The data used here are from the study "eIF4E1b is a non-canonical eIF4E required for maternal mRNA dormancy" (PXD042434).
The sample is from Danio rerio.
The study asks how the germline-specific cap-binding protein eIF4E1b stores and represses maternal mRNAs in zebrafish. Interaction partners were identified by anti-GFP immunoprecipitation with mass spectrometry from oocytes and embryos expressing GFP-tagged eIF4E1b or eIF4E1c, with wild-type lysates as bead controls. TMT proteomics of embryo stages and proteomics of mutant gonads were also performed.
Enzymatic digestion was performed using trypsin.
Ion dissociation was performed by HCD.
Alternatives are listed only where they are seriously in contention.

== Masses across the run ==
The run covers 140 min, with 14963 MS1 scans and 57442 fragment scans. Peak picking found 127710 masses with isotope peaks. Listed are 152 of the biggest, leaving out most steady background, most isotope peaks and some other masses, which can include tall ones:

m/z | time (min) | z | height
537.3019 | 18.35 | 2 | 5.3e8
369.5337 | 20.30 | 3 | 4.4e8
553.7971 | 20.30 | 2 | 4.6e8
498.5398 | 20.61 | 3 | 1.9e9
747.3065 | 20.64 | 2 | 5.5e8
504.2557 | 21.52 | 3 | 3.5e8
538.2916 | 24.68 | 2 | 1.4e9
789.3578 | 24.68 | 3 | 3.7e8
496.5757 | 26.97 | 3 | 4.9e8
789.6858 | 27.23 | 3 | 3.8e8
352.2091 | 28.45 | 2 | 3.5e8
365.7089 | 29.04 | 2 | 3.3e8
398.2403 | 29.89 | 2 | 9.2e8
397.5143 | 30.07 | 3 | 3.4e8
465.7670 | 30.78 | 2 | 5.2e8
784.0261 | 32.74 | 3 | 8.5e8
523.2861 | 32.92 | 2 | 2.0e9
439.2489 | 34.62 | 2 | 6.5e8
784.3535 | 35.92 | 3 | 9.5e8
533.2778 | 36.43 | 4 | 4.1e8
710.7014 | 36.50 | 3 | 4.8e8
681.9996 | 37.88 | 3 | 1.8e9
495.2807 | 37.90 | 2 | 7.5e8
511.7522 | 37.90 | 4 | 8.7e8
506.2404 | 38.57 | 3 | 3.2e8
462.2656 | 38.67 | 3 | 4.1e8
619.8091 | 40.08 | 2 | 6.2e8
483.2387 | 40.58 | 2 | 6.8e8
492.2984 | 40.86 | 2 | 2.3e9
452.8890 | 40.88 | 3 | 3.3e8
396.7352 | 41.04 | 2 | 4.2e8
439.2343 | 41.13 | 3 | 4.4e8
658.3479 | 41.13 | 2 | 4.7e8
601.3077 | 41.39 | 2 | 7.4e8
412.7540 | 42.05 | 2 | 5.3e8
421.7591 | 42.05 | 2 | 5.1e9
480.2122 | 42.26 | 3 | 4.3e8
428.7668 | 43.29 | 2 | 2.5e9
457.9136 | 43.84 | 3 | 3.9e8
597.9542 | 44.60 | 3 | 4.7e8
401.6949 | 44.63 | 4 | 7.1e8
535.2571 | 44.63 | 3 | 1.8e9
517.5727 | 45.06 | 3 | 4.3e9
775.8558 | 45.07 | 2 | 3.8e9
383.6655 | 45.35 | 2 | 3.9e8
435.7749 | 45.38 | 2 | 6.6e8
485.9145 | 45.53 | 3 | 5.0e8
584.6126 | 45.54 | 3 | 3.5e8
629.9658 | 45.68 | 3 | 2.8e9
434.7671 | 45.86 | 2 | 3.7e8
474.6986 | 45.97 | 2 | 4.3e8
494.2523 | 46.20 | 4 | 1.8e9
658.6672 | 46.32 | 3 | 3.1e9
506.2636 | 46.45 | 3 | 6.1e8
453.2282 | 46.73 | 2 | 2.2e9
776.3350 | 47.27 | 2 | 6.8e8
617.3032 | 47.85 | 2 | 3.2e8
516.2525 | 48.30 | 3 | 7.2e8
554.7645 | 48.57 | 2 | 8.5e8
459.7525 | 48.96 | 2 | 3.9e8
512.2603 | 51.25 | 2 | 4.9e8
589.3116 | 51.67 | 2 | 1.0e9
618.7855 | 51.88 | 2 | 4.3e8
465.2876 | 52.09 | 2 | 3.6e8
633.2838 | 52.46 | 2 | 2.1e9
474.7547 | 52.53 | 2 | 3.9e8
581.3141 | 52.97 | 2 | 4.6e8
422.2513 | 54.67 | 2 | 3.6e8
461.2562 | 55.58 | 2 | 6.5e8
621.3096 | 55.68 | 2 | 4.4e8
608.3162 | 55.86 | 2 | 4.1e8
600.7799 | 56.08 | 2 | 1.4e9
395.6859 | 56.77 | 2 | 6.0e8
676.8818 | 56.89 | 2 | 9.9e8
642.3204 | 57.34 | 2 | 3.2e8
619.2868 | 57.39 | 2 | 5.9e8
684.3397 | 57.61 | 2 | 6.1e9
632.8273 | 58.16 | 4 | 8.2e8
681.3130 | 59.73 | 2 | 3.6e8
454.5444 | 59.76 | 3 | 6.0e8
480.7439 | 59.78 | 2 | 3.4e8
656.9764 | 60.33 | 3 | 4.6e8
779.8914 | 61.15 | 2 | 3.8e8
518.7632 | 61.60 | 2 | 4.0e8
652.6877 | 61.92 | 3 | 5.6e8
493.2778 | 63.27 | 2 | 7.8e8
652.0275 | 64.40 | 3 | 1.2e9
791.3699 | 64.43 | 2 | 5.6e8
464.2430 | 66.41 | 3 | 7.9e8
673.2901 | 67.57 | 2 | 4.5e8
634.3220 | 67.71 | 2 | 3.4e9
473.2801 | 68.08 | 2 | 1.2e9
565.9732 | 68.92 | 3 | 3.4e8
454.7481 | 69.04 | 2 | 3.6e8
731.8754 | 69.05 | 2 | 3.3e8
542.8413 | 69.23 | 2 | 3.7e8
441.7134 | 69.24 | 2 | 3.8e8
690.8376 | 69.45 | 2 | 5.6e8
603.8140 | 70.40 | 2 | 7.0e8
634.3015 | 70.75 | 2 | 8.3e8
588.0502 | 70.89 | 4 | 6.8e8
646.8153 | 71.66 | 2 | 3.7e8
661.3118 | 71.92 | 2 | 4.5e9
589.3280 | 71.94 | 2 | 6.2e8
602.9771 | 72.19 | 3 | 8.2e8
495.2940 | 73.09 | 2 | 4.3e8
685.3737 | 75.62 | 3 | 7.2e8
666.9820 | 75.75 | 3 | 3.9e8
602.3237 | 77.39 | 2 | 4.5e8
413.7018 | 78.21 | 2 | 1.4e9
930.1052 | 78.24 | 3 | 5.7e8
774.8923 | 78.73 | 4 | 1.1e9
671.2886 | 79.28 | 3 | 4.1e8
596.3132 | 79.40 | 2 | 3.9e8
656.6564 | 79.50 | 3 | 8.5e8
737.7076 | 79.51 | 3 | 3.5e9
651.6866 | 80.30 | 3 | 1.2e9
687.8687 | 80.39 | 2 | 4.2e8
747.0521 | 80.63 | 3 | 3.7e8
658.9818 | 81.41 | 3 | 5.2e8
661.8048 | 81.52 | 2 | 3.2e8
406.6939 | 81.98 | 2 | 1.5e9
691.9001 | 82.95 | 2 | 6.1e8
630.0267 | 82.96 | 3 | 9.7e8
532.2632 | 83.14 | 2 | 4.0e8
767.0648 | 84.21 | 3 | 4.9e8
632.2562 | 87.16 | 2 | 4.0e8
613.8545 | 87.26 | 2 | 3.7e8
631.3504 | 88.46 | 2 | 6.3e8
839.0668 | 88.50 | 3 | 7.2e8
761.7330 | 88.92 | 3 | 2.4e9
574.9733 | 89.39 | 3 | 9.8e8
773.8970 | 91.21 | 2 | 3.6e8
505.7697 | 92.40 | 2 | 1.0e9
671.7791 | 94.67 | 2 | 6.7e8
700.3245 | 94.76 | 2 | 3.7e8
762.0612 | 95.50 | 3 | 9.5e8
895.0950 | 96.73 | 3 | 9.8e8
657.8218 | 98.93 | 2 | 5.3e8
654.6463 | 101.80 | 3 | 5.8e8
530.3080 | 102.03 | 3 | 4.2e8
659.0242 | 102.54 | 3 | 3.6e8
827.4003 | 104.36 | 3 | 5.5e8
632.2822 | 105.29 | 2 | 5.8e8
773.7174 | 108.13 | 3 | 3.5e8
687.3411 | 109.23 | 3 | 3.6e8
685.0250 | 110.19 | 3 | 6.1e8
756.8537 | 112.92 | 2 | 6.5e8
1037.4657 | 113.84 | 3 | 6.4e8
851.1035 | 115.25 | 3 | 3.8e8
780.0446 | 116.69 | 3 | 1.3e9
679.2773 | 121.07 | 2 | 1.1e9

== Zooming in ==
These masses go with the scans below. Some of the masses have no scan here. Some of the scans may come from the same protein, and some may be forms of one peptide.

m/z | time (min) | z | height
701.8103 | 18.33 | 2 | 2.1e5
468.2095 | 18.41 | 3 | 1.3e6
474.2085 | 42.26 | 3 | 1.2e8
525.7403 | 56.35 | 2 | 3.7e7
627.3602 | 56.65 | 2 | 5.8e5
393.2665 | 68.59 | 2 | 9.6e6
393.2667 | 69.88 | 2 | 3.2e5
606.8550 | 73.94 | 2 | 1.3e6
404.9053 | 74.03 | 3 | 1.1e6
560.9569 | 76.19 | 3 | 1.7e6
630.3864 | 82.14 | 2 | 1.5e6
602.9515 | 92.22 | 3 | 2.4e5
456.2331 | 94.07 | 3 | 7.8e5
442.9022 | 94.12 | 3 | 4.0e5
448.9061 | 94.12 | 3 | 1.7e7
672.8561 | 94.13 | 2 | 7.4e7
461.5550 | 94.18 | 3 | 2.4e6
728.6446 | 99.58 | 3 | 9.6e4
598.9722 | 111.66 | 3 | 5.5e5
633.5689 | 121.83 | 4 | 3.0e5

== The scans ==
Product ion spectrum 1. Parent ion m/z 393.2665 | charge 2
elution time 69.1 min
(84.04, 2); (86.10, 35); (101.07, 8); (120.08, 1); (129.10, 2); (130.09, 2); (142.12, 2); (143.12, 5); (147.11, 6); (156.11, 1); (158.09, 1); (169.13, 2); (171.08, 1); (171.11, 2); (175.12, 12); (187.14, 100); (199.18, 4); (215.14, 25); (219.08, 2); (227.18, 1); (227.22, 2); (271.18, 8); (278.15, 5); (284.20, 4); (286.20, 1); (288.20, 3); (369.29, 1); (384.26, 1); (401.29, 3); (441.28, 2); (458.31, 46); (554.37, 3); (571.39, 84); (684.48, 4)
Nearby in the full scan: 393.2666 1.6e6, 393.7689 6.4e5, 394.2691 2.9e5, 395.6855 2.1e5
Proposed peptides:
1. TLIGILR	confident
Identified fragments:
ion	m/z
immonium L/I	86.10
int IG-CO	143.12
y1-NH3+	158.09
int IG	171.11
y1+	175.12
a2+	187.14
int LI-CO	199.18
b2+	215.14
int LI	227.18
y2-NH3+	271.18
int LIG	284.20
y5++	286.20
y2+	288.20
p-H2O++	384.26
y3+	401.29
y4-NH3+	441.28
y4+	458.31
y5-NH3+	554.37
y5+	571.39
y6+	684.48

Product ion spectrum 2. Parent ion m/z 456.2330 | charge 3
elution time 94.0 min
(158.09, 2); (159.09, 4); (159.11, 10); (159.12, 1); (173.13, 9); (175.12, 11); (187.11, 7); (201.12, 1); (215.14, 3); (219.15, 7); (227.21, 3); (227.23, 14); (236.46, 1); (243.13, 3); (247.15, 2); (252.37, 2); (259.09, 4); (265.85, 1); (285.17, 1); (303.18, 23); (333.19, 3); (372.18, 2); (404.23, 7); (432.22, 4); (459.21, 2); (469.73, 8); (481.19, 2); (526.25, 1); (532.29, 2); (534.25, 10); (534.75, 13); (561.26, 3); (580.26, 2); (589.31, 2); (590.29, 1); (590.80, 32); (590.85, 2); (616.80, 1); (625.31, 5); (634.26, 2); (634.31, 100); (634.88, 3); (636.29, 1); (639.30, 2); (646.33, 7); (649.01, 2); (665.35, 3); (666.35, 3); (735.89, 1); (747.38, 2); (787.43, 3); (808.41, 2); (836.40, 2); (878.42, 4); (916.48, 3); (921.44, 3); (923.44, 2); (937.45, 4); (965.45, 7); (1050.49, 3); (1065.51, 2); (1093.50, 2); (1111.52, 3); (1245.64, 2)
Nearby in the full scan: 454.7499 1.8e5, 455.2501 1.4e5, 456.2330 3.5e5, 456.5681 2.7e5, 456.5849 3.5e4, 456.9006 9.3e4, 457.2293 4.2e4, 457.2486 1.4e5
Proposed peptides:
1. VSIEEILEEQR and a sodium ion in place of a proton (+21.982 Da), position not fixed by the fragments	fairly confident
Identified fragments:
ion	m/z
y1-NH3+	158.09
a2+	159.11
int SI-CO	173.13
y1+	175.12
b2+	187.11
int SI	201.12
int IE-CO	215.14
int IE	243.13
int EE	259.09
y2-H2O+	285.17
y2+	303.18
int LEE	372.18
y3+	432.22
y7++	469.73
int SIEE[Cation:Na]	481.19
y8++	534.25
y8++ M+1	534.75
y4+	561.26
b5+	580.26
y9++	590.80
y10-H2O++	625.31
y10++	634.31
y6+	787.43
y7-NH3+	921.44

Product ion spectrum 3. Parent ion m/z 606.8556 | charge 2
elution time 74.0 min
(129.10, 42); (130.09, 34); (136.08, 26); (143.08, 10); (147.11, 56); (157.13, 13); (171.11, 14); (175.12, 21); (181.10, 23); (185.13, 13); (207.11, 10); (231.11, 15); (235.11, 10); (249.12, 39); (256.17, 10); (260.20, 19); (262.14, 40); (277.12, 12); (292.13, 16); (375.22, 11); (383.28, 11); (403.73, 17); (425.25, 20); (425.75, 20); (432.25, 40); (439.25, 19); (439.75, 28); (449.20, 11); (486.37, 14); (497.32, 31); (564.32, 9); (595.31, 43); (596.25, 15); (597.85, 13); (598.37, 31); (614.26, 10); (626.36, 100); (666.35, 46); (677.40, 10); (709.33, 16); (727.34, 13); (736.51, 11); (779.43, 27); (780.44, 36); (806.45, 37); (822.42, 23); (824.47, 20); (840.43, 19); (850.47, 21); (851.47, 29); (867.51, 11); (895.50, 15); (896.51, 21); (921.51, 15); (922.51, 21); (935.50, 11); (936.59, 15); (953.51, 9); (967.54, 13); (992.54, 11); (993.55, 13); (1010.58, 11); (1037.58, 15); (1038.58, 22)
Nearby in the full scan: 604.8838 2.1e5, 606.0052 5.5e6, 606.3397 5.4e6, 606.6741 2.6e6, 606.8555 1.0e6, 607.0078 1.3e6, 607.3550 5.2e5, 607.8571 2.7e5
Proposed peptides:
1. EFAEHILLLK	confident
Identified fragments:
ion	m/z
y1-H2O+	129.10
y1-NH3+	130.09
y1+	147.11
a2+	249.12
y2+	260.20
b2+	277.12
y4+	486.37
b5-H2O+	596.25
p-H2O++	597.85
b5+	614.26
b6-H2O+	709.33
b6+	727.34
y6+	736.51
b7-H2O+	822.42
b7+	840.43
b8-H2O+	935.50
y8+	936.59
b8+	953.51

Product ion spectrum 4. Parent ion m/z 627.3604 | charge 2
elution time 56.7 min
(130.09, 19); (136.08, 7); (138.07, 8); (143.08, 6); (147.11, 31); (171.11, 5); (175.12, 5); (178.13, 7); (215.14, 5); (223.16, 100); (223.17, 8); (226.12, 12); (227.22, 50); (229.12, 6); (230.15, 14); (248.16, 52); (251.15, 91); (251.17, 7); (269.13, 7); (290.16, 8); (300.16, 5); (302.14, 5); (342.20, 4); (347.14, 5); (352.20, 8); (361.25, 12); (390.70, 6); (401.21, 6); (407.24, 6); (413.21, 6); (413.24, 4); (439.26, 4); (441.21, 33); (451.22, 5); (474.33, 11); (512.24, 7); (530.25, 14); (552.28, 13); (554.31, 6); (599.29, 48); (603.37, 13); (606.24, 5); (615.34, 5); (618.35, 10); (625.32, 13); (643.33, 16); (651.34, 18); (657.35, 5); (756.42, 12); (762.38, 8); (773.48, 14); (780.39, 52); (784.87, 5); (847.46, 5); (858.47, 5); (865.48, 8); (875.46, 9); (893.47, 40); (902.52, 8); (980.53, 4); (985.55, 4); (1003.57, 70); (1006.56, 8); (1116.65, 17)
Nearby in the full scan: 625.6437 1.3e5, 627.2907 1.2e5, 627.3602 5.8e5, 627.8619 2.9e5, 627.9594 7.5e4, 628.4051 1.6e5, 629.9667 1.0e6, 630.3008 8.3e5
Proposed peptides:
1. HLTEAVELITK	confident
Identified fragments:
ion	m/z
y1-NH3+	130.09
y1+	147.11
int AV	171.11
int LT	215.14
a2+	223.16
int VE	229.12
y2-H2O+	230.15
y2+	248.16
b2+	251.15
int EAV	300.16
int TEA	302.14
int VEL	342.20
b3+	352.20
y3+	361.25
b7++	390.70
int TEAV	401.21
int AVEL	413.24
y4+	474.33
b5+	552.28
b10++	554.31
y5+	603.37
p-H2O++	618.35
b6+	651.34
b7-H2O+	762.38
y7+	773.48
b7+	780.39
a8+	865.48
b8-H2O+	875.46
b8+	893.47
y8+	902.52
y9+	1003.57
b9+	1006.56
y10+	1116.65

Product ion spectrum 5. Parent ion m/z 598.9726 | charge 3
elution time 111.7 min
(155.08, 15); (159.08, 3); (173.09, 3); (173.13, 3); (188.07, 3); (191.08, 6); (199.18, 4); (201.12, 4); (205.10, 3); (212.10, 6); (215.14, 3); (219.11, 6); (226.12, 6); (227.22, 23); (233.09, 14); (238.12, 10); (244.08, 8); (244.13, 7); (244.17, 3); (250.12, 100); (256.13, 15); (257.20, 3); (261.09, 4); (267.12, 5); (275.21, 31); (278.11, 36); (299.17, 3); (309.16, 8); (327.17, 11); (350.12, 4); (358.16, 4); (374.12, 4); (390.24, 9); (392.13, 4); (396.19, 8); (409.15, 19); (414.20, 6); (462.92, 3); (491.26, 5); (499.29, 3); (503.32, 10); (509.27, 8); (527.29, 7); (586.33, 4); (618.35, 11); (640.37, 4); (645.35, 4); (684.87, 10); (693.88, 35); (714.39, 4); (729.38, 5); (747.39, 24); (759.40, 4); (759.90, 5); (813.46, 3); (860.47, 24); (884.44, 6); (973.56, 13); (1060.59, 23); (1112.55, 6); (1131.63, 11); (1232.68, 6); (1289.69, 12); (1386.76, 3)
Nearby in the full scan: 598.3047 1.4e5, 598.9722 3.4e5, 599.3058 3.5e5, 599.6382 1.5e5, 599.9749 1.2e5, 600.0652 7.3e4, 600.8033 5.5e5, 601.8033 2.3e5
Proposed peptides:
1. NYMPGTASLIEDIDKK	confident
Identified fragments:
ion	m/z
int PG	155.08
int GT	159.08
int TA	173.09
int SL-CO	173.13
int SL	201.12
int PGT-H2O	238.12
int DK	244.13
a2+	250.12
int PGT	256.13
y2-H2O+	257.20
b2-NH3+	261.09
y2+	275.21
b2+	278.11
int PGTA	327.17
int IED	358.16
y3+	390.24
b3-NH3+	392.13
b3+	409.15
int PGTAS	414.20
y13+++	462.92
y4+	503.32
int PGTASL	527.29
y5+	618.35
y12++	645.35
y13-H2O++	684.87
y13++	693.88
y6-H2O+	729.38
y6+	747.39
y14++	759.40
y14++ M+1	759.90
y7+	860.47
y8+	973.56
y9+	1060.59
y10+	1131.63
y11+	1232.68
y12+	1289.69
y13+	1386.76

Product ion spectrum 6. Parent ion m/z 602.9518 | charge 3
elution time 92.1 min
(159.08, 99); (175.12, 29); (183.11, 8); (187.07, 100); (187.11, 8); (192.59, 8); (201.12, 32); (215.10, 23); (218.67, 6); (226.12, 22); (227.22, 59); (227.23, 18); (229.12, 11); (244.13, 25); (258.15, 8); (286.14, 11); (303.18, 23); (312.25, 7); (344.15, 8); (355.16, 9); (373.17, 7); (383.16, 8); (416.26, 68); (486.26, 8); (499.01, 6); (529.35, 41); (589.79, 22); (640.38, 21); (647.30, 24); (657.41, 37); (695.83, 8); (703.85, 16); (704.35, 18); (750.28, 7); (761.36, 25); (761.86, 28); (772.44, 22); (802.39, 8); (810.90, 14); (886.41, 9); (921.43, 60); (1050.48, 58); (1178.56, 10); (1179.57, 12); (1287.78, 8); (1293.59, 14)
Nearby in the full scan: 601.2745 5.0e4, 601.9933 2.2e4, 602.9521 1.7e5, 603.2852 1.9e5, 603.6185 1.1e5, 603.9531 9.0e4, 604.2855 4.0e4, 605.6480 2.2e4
Proposed peptides:
1. GEVDLDKEC[+45.9877]DQILQR	fairly confident
Identified fragments:
ion	m/z
a2+	159.08
y1+	175.12
b2+	187.07
int VD-CO	187.11
int EV-CO	201.12
int VD	215.10
int EV	229.12
int DK	244.13
a3+	258.15
b3+	286.14
y2+	303.18
int EVD	344.15
int DKE-H2O	355.16
int DKE	373.17
b4-H2O+	383.16
y3+	416.26
int LDKE	486.26
y4+	529.35
y9++	589.79
y5-NH3+	640.38
y10++	647.30
y5+	657.41
y11++	703.85
y11++ M+1	704.35
y12++	761.36
y12++ M+1	761.86
y6+	772.44
y13++	810.90
b8+	886.41
y7+	921.43
y8+	1050.48
y9+	1178.56
y9+ M+1	1179.57
y10+	1293.59

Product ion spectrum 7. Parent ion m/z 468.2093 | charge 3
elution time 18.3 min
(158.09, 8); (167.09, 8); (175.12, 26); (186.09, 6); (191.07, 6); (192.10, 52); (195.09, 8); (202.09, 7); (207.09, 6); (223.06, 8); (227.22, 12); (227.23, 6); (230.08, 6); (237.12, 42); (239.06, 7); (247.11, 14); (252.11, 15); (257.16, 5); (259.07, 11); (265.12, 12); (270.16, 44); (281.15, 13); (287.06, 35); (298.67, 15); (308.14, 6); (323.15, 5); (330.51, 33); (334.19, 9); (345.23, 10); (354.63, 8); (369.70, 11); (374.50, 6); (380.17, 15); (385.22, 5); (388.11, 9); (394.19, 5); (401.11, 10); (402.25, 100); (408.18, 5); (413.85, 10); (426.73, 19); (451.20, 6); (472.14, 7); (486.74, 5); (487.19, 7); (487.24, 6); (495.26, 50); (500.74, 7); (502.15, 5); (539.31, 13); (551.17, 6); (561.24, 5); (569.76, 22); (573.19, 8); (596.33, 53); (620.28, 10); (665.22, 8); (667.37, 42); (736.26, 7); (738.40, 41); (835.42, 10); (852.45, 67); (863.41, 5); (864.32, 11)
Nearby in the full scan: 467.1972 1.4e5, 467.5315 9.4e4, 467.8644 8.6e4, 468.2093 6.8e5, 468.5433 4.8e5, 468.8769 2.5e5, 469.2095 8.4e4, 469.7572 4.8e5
Proposed peptides:
1. YTC[+45.9877]HNAAGHGAVR	fairly confident
Identified fragments:
ion	m/z
y1-NH3+	158.09
int GH-CO	167.09
y1+	175.12
int NA	186.09
int GH	195.09
a2+	237.12
b2-H2O+	247.11
int HN	252.11
y2-NH3+	257.16
int C[+45.9877]H-CO	259.07
b2+	265.12
y5++	270.16
int C[+45.9877]H	287.06
y6++	298.67
int HNA	323.15
y10+++	330.51
y7++	334.19
y3+	345.23
y8++	369.70
y11+++	380.17
y4-NH3+	385.22
int TC[+45.9877]H	388.11
int HNAA	394.19
int C[+45.9877]HN	401.11
y4+	402.25
y12+++	413.85
y9++	426.73
int C[+45.9877]HNA	472.14
y10-NH3++	486.74
y10++	495.26
int TC[+45.9877]HN	502.15
y5+	539.31
b4+	551.17
y11-NH3++	561.24
y11++	569.76
y6+	596.33
y12++	620.28
b5+	665.22
y7+	667.37
b6+	736.26
y8+	738.40
y9-NH3+	835.42
y9+	852.45
b8+	864.32

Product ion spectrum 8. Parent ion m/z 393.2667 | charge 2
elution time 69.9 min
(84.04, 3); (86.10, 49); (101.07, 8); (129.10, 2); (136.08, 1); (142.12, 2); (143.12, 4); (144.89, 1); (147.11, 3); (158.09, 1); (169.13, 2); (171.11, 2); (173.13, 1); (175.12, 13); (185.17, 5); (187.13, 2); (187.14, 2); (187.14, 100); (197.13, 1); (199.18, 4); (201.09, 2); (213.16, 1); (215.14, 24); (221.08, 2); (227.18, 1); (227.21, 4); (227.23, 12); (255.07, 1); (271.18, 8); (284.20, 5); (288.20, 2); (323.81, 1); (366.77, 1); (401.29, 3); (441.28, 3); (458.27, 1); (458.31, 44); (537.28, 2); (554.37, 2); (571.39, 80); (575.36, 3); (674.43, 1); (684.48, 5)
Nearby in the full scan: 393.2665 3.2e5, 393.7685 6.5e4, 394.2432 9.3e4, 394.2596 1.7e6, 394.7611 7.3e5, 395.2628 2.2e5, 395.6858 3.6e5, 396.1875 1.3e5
The same precursor as scan 1. Recurring here: that scan's b2+, y1+, y2+, y3+, y4+, y5+ and y6+.
Proposed peptides:
1. TLIGILR	confident
Identified fragments:
ion	m/z
immonium L/I	86.10
int IG-CO	143.12
y1-NH3+	158.09
int IG	171.11
y1+	175.12
a2+	187.14
b2-H2O+	197.13
int LI-CO	199.18
b2+	215.14
int LI	227.18
y2-NH3+	271.18
int LIG	284.20
y2+	288.20
y3+	401.29
y4-NH3+	441.28
y4+	458.31
y5-NH3+	554.37
y5+	571.39
y6+	684.48

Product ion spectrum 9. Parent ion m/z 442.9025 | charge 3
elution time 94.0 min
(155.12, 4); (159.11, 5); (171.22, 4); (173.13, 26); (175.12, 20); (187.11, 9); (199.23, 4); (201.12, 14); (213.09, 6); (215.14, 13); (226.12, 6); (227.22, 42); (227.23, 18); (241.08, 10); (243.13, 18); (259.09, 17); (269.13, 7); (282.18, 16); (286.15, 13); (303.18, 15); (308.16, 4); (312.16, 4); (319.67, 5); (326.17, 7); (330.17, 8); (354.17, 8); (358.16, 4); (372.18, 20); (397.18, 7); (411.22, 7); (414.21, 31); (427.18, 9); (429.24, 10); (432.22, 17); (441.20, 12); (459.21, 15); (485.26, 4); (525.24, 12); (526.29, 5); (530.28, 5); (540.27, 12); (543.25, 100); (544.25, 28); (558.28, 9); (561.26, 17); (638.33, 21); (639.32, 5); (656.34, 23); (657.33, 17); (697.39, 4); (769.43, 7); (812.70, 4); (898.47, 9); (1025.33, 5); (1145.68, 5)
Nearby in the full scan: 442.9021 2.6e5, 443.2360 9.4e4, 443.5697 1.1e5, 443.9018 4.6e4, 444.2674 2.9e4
Proposed peptides: unassigned

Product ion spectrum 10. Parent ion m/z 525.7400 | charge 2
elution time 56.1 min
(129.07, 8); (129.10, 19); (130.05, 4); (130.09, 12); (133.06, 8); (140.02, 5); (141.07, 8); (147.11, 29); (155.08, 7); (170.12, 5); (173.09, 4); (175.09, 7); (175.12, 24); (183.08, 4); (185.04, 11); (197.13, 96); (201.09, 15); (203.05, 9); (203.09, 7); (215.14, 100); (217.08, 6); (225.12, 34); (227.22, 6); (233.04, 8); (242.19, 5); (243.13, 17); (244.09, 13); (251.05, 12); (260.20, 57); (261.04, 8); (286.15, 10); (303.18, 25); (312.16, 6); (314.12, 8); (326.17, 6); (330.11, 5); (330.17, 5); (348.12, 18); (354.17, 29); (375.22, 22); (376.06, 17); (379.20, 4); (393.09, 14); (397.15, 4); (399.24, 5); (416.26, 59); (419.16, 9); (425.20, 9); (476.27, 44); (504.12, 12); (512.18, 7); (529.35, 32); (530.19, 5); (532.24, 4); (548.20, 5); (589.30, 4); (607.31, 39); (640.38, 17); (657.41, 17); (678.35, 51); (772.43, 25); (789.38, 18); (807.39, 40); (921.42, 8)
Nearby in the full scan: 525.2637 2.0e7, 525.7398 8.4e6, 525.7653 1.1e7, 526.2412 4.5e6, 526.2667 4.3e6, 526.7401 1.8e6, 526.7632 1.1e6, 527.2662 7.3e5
Relative to scan 6, this peptide measures about 756.37 Da lighter. Recurring here: that scan's y1+, y2+, y3+, y4+, y5+, y6+ and y7+.
Proposed peptides:
1. EC[+45.9877]DQILQR	fairly confident
Identified fragments:
ion	m/z
y1+	175.12
a2+	251.05
b2-H2O+	261.04
y2-NH3+	286.15
y2+	303.18
b3-H2O+	376.06
int C[+45.9877]DQ	393.09
y3-NH3+	399.24
y3+	416.26
b4-H2O+	504.12
y4+	529.35
y5-NH3+	640.38
y5+	657.41
y6+	772.43
y7+	921.42
Another precursor seems to contribute: ELEAMTDLK/2 at m/z 525.26, with y1+ 147.11, b2+ 243.13, y2+ 260.20, y3+ 375.22, y4+ 476.27, y5+ 607.31, y6+ 678.35, y7+ 807.39

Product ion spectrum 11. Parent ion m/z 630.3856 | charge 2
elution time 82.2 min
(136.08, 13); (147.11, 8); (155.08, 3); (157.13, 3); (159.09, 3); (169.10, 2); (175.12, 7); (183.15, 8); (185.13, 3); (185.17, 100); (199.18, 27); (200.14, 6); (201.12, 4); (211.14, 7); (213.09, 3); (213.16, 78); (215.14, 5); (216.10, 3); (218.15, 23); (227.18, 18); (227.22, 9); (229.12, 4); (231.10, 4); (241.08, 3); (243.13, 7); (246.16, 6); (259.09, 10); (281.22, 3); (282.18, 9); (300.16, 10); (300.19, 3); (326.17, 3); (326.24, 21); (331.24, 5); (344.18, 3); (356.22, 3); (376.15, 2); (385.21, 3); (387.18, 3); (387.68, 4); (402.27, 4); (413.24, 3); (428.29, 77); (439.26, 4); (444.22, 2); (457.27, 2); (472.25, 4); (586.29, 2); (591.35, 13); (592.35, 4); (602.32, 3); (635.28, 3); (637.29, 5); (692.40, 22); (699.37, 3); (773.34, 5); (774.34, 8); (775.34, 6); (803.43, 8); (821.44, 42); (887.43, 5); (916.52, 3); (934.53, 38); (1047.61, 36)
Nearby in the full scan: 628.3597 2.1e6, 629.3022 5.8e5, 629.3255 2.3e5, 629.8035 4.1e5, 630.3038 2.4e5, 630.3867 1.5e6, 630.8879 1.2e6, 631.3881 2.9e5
Proposed peptides:
1. VILLETYPIAK	confident
Identified fragments:
ion	m/z
immonium Y	136.08
y1+	147.11
int IA-CO	157.13
int PI-CO	183.15
int IA	185.13
a2+	185.17
int IL-CO	199.18
y2-H2O+	200.14
y2-NH3+	201.12
int PI	211.14
int ET-H2O	213.09
b2+	213.16
int LE-CO	215.14
y2+	218.15
int IL	227.18
int ET	231.10
int LE	243.13
int PIA	282.18
int LET-H2O	326.17
b3+	326.24
y3+	331.24
int LET	344.18
int LLE	356.22
y4+	428.29
int LLET	457.27
y5+	591.35
y6+	692.40
y7-H2O+	803.43
y7+	821.44
y8-H2O+	916.52
y8+	934.53
y9+	1047.61

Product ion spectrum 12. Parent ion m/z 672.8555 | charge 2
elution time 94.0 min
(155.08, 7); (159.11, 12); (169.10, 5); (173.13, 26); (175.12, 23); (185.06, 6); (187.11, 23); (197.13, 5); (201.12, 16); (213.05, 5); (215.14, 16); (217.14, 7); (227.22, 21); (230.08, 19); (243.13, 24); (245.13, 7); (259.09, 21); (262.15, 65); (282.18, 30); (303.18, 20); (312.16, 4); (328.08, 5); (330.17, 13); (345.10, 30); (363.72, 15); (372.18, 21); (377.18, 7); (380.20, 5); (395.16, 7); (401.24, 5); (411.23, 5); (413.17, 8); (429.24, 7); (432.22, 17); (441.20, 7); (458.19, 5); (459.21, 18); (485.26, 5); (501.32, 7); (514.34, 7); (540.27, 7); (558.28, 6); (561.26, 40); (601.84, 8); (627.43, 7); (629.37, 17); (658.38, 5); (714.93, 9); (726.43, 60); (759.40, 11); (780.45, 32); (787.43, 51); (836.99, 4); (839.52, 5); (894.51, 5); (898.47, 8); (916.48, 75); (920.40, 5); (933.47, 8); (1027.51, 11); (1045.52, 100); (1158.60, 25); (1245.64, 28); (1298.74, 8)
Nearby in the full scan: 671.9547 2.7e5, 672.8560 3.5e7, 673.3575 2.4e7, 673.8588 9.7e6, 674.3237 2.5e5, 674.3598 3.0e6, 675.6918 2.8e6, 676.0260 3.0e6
Against scan 2, the neutral mass is about 21.98 Da lighter. Shared peaks include scan 2's b2+, y1+, y2+, y3+, y4+ and y6+. Moved by the same mass: scan 2's b5+ to 558.28.
Proposed peptides:
1. VSIEEILEEQR	confident
Identified fragments:
ion	m/z
a2+	159.11
b2-H2O+	169.10
int SI-CO	173.13
y1+	175.12
b2+	187.11
int SI	201.12
int IE-CO	215.14
int IE	243.13
int EE	259.09
b3-H2O+	282.18
y2+	303.18
int SIE-H2O	312.16
int SIE	330.17
int IEE	372.18
a4+	401.24
b4-H2O+	411.23
b4+	429.24
y3+	432.22
int SIEE	459.21
int IEEI	485.26
b5-H2O+	540.27
b5+	558.28
y4+	561.26
y6+	787.43
y7-H2O+	898.47
y7+	916.48
y8-H2O+	1027.51
y8+	1045.52
y9+	1158.60
y10+	1245.64
Another precursor seems to contribute: VSDPFSSEAEQLPGAGIVGR/3 at m/z 672.67, with y5+ 501.32, y7+ 629.37, y8+ 726.43, b9+ 920.40

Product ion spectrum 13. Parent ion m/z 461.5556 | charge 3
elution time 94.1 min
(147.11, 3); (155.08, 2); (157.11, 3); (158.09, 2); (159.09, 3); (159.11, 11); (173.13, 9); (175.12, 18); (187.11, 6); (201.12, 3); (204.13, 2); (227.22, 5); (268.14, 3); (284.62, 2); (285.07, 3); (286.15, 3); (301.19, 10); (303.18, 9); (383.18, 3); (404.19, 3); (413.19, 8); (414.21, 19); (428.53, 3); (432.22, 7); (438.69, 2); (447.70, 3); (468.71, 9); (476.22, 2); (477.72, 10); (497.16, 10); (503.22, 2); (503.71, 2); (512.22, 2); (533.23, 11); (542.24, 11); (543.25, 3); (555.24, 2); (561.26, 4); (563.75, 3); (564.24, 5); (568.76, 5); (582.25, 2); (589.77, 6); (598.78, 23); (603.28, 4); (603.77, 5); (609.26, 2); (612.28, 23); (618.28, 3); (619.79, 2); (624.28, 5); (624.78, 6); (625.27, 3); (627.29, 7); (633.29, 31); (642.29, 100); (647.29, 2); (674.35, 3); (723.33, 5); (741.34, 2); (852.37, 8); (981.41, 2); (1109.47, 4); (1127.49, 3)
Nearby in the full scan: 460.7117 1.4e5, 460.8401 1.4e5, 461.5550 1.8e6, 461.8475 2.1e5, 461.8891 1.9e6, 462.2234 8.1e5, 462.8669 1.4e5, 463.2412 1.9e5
Relative to scan 12, the neutral mass is about 37.95 Da heavier. Shared peaks include scan 12's b2+, y1+, y2+, y3+ and y4+.
Proposed peptides:
1. VSIEEILEEQR, carrying a calcium ion in place of two protons (+37.947 Da) at an undetermined site	fairly confident
Identified fragments:
ion	m/z
y1-H2O+	157.11
y1-NH3+	158.09
a2+	159.11
int SI-CO	173.13
y1+	175.12
b2+	187.11
int SI	201.12
y2-NH3+	286.15
y2+	303.18
y3-H2O+	414.21
y10+++	428.53
y3+	432.22
y7-H2O++	468.71
y7++	477.72
int SIEE[Cation:Ca]	497.16
y8-H2O++	533.23
y8++	542.24
y4-H2O+	543.25
y4+	561.26
y9-H2O++	589.77
y9++	598.78
y10-H2O++	633.29
y10++	642.29
y5+	674.35

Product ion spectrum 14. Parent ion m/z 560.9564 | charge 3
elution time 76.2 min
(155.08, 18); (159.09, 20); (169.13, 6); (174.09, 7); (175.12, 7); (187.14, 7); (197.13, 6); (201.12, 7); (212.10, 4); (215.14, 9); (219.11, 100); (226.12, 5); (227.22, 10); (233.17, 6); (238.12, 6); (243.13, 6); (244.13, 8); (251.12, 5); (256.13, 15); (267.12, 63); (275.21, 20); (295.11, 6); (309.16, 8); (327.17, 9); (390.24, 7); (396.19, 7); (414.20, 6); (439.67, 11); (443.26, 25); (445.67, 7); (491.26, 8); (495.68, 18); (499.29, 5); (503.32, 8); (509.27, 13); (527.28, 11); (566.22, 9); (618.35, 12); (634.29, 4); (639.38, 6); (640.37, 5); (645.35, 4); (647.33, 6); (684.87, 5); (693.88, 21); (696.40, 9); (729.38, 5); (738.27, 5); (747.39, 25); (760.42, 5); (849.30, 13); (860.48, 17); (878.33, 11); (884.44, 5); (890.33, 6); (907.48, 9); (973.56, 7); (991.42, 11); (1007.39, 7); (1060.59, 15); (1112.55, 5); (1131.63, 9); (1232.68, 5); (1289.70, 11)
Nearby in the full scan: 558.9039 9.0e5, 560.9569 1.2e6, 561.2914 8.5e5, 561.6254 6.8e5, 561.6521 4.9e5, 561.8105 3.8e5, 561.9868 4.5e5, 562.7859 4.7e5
Relative to scan 5, the neutral mass is about 114.05 Da lighter. Shared peaks include scan 5's y7+, y8+, y9+, y10+, y11+, y12+, y12++ and y13++. Shifted by that mass: scan 5's b3+ to 295.11 (b2+ here).
Proposed peptides:
1. YMPGTASLIEDIDKK	confident
Identified fragments:
ion	m/z
int PGT-H2O	238.12
int PGT	256.13
a2+	267.12
y2+	275.21
b2+	295.11
int PGTA	327.17
y3+	390.24
int PGTAS	414.20
y4+	503.32
int PGTASL	527.28
y5+	618.35
y12++	645.35
y13-H2O++	684.87
y13++	693.88
y6-H2O+	729.38
y6+	747.39
y7+	860.48
y8+	973.56
y9+	1060.59
y10+	1131.63
y11+	1232.68
y12+	1289.70

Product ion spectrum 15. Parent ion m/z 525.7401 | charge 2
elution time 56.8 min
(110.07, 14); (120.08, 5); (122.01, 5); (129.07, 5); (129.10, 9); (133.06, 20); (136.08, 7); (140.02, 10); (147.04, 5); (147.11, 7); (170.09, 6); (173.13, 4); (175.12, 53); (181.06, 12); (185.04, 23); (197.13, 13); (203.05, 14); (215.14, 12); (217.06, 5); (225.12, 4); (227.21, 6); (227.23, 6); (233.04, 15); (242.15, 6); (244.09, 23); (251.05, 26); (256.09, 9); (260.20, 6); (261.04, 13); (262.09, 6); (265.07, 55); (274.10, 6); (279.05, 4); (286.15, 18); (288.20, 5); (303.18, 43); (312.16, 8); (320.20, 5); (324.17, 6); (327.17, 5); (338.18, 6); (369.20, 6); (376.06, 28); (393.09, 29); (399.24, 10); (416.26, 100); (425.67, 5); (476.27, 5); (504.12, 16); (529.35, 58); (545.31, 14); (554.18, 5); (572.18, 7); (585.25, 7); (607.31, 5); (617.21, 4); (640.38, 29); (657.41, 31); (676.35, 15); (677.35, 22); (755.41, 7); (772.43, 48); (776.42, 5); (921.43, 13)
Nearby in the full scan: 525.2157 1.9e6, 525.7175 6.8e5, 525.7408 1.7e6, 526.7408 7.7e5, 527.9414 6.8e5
Same precursor as scan 10. The peaks in common include that scan's y1+, y2+, y3+, y4+, y5+, y6+ and y7+.
Proposed peptides:
1. EC[+45.9877]DQILQR	fairly confident
Identified fragments:
ion	m/z
y1+	175.12
int QI	242.15
int DQ	244.09
a2+	251.05
b2-H2O+	261.04
b2+	279.05
y2-NH3+	286.15
y2+	303.18
b3-H2O+	376.06
int C[+45.9877]DQ	393.09
y3-NH3+	399.24
y3+	416.26
b4-H2O+	504.12
y4+	529.35
b5-H2O+	617.21
y5-NH3+	640.38
y5+	657.41
y6-NH3+	755.41
y6+	772.43
y7+	921.43

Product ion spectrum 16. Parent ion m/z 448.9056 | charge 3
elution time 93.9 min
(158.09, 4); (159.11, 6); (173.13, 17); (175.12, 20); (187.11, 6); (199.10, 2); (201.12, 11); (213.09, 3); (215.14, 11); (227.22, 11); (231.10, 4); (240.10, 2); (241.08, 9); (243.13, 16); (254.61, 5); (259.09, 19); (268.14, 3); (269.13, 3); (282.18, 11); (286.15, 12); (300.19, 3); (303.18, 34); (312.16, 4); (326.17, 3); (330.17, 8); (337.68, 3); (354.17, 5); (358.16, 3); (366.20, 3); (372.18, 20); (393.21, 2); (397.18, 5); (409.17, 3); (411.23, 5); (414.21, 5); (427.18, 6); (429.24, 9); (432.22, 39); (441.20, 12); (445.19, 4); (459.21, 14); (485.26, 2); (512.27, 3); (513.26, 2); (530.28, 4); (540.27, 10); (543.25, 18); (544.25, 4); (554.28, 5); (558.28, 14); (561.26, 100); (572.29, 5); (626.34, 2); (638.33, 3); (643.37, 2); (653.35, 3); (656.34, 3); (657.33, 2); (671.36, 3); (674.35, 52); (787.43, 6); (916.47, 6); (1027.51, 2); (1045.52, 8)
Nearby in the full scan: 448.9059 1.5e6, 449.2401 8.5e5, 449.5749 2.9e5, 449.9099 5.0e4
Same neutral mass as scan 12, in a different charge state and at about the same time. The peaks in common include scan 12's b5+, y1+, y2+, y3+, y4+, y6+, y7+ and y8+.
Proposed peptides:
1. VSIEEILEEQR	confident
Identified fragments:
ion	m/z
y1-NH3+	158.09
a2+	159.11
int SI-CO	173.13
y1+	175.12
b2+	187.11
int SI	201.12
int IE-CO	215.14
int EE-CO	231.10
int EE-H2O	241.08
int IE	243.13
int EE	259.09
b3-H2O+	282.18
y2-NH3+	286.15
b3+	300.19
y2+	303.18
int SIE-H2O	312.16
int SIE	330.17
y5++	337.68
int IEE-H2O	354.17
int IEE	372.18
b4-H2O+	411.23
y3-H2O+	414.21
b4+	429.24
y3+	432.22
int SIEE	459.21
int IEEI	485.26
a5+	530.28
b5-H2O+	540.27
y4-H2O+	543.25
b5+	558.28
y4+	561.26
a6+	643.37
b6-H2O+	653.35
y5-H2O+	656.34
y5-NH3+	657.33
b6+	671.36
y5+	674.35
y6+	787.43
y7+	916.47
y8-H2O+	1027.51
y8+	1045.52

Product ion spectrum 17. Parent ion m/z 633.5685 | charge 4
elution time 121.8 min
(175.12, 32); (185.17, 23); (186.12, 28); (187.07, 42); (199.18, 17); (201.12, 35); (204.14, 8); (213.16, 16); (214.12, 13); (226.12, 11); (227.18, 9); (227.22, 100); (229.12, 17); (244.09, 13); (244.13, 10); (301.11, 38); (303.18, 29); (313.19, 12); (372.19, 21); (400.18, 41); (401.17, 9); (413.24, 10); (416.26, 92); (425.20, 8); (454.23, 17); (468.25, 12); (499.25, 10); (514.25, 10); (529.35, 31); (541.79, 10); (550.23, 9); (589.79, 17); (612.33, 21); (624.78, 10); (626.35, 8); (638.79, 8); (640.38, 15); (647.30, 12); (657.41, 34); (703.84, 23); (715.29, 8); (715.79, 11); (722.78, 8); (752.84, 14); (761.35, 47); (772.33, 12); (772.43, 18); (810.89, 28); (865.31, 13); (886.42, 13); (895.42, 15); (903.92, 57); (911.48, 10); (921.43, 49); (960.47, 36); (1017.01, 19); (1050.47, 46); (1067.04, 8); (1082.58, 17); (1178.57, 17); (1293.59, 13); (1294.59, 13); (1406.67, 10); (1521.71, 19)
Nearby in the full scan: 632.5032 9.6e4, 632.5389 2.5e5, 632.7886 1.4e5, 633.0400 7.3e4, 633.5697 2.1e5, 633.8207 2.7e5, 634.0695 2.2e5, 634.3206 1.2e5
Compared with scan 6, the neutral mass is about 724.41 Da heavier. The peaks in common include that scan's y8+, y9+, y9++, y10+, y10++, y11++, y12++ and y13++.
Proposed peptides:
1. GENVVLLGEVDLDKEC[+45.9877]DQILQR	fairly confident
Identified fragments:
ion	m/z
y1+	175.12
int VL-CO	185.17
int NV-CO	186.12
b2+	187.07
int LL-CO	199.18
int EV-CO	201.12
int VL	213.16
int NV	214.12
int LL	227.18
int EV	229.12
int EN	244.09
int DK	244.13
b3+	301.11
y2+	303.18
int NVV	313.19
a4+	372.19
b4+	400.18
int GEVD	401.17
int LLGE	413.24
y3+	416.26
b5+	499.25
y4+	529.35
y9++	589.79
b6+	612.33
y10-NH3++	638.79
y5-NH3+	640.38
y10++	647.30
y5+	657.41
y11++	703.84
y12-NH3++	752.84
y12++	761.35
y6+	772.43
y13++	810.89
y15-NH3++	895.42
y15++	903.92
b9+	911.48
y7+	921.43
y16++	960.47
y17++	1017.01
y8+	1050.47
y9+	1178.57
y10+	1293.59
y10+ M+1	1294.59
y11+	1406.67
y12+	1521.71

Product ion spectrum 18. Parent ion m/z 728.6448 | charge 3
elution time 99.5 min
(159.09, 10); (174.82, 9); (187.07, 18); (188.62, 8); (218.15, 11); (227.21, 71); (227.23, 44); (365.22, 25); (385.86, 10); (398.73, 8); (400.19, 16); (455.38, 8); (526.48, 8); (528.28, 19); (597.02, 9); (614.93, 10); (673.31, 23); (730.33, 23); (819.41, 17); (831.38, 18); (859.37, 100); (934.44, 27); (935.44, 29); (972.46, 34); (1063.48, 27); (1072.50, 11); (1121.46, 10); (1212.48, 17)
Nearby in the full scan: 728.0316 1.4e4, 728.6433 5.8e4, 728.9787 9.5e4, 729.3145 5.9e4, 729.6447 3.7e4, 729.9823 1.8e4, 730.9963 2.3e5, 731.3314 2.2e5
Proposed peptides:
1. RQDWSGELC[+45.9877]EN[+0.9840]GSFYFAK	fairly confident
Identified fragments:
ion	m/z
immonium W	159.09
int GE	187.07
y2+	218.15
y3+	365.22
b3+	400.19
y4+	528.28
b5+	673.31
b6+	730.33
y7+	819.41
a7+	831.38
b7+	859.37
y8+	934.44
y8+ M+1	935.44
b8+	972.46
y9+	1063.48
b9+	1121.46
y10+	1212.48

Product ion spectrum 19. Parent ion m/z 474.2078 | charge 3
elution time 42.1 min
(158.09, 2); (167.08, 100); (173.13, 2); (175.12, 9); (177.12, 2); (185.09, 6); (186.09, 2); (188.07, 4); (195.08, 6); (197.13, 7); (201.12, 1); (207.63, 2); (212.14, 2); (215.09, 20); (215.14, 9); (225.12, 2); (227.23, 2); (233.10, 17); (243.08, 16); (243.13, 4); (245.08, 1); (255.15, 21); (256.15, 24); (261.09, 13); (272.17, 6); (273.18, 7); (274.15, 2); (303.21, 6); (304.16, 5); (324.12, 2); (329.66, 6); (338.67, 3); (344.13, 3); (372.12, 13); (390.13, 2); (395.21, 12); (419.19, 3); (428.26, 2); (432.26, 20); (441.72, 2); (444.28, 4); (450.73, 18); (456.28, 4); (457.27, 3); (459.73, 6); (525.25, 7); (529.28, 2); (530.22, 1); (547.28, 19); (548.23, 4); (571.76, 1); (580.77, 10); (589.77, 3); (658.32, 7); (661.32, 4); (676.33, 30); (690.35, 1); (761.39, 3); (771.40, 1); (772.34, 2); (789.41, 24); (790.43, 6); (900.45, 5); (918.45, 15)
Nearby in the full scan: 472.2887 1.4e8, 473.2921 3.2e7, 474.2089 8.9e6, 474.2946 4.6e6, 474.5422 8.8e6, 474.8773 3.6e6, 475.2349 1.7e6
Proposed peptides: no peptide assigned

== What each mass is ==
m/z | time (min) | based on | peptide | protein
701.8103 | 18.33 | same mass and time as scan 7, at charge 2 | YTC[+45.9877]HNAAGHGAVR | cmasa
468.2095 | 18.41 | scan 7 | YTC[+45.9877]HNAAGHGAVR | cmasa
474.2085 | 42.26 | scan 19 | unknown | -
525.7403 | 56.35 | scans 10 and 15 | EC[+45.9877]DQILQR | lsm1
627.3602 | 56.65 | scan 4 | HLTEAVELITK | cmasa
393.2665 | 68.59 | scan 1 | TLIGILR | lsm1
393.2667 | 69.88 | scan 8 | TLIGILR | lsm1
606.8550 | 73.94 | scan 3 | EFAEHILLLK | cmasa
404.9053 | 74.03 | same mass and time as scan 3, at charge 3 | EFAEHILLLK | cmasa
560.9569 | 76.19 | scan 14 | YMPGTASLIEDIDKK | lsm1
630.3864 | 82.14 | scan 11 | VILLETYPIAK | cmasa
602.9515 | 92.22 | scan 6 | GEVDLDKEC[+45.9877]DQILQR | lsm1
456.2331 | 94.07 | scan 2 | VSIEEILEEQR, carrying a sodium ion in place of a proton (+21.982 Da) at an undetermined site | lsm1
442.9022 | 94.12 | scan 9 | unknown | -
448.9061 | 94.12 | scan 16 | VSIEEILEEQR | lsm1
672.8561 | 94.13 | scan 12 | VSIEEILEEQR | lsm1
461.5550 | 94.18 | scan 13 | VSIEEILEEQR with a calcium ion in place of two protons (+37.947 Da) (unlocalised) | lsm1
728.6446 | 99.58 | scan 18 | RQDWSGELC[+45.9877]EN[+0.9840]GSFYFAK | cmasa
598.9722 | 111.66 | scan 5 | NYMPGTASLIEDIDKK | lsm1
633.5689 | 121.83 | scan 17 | GENVVLLGEVDLDKEC[+45.9877]DQILQR | lsm1

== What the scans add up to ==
- Scans 1, 2, 5, 6, 8, 10, 12, 13, 14, 15, 16 and 17: 7 peptides of U6 snRNA-associated Sm-like protein LSm1 (lsm1, Q6DBW5). These scans cover residues 2-17, 27-33 and 68-100 of its 133 residues.
- Scans 3, 4, 7, 11 and 18: 5 peptides of N-acylneuraminate cytidylyltransferase A (cmasa, Q0E671). These scans cover residues 139-149, 190-207, 307-317 and 391-413 of its 430 residues.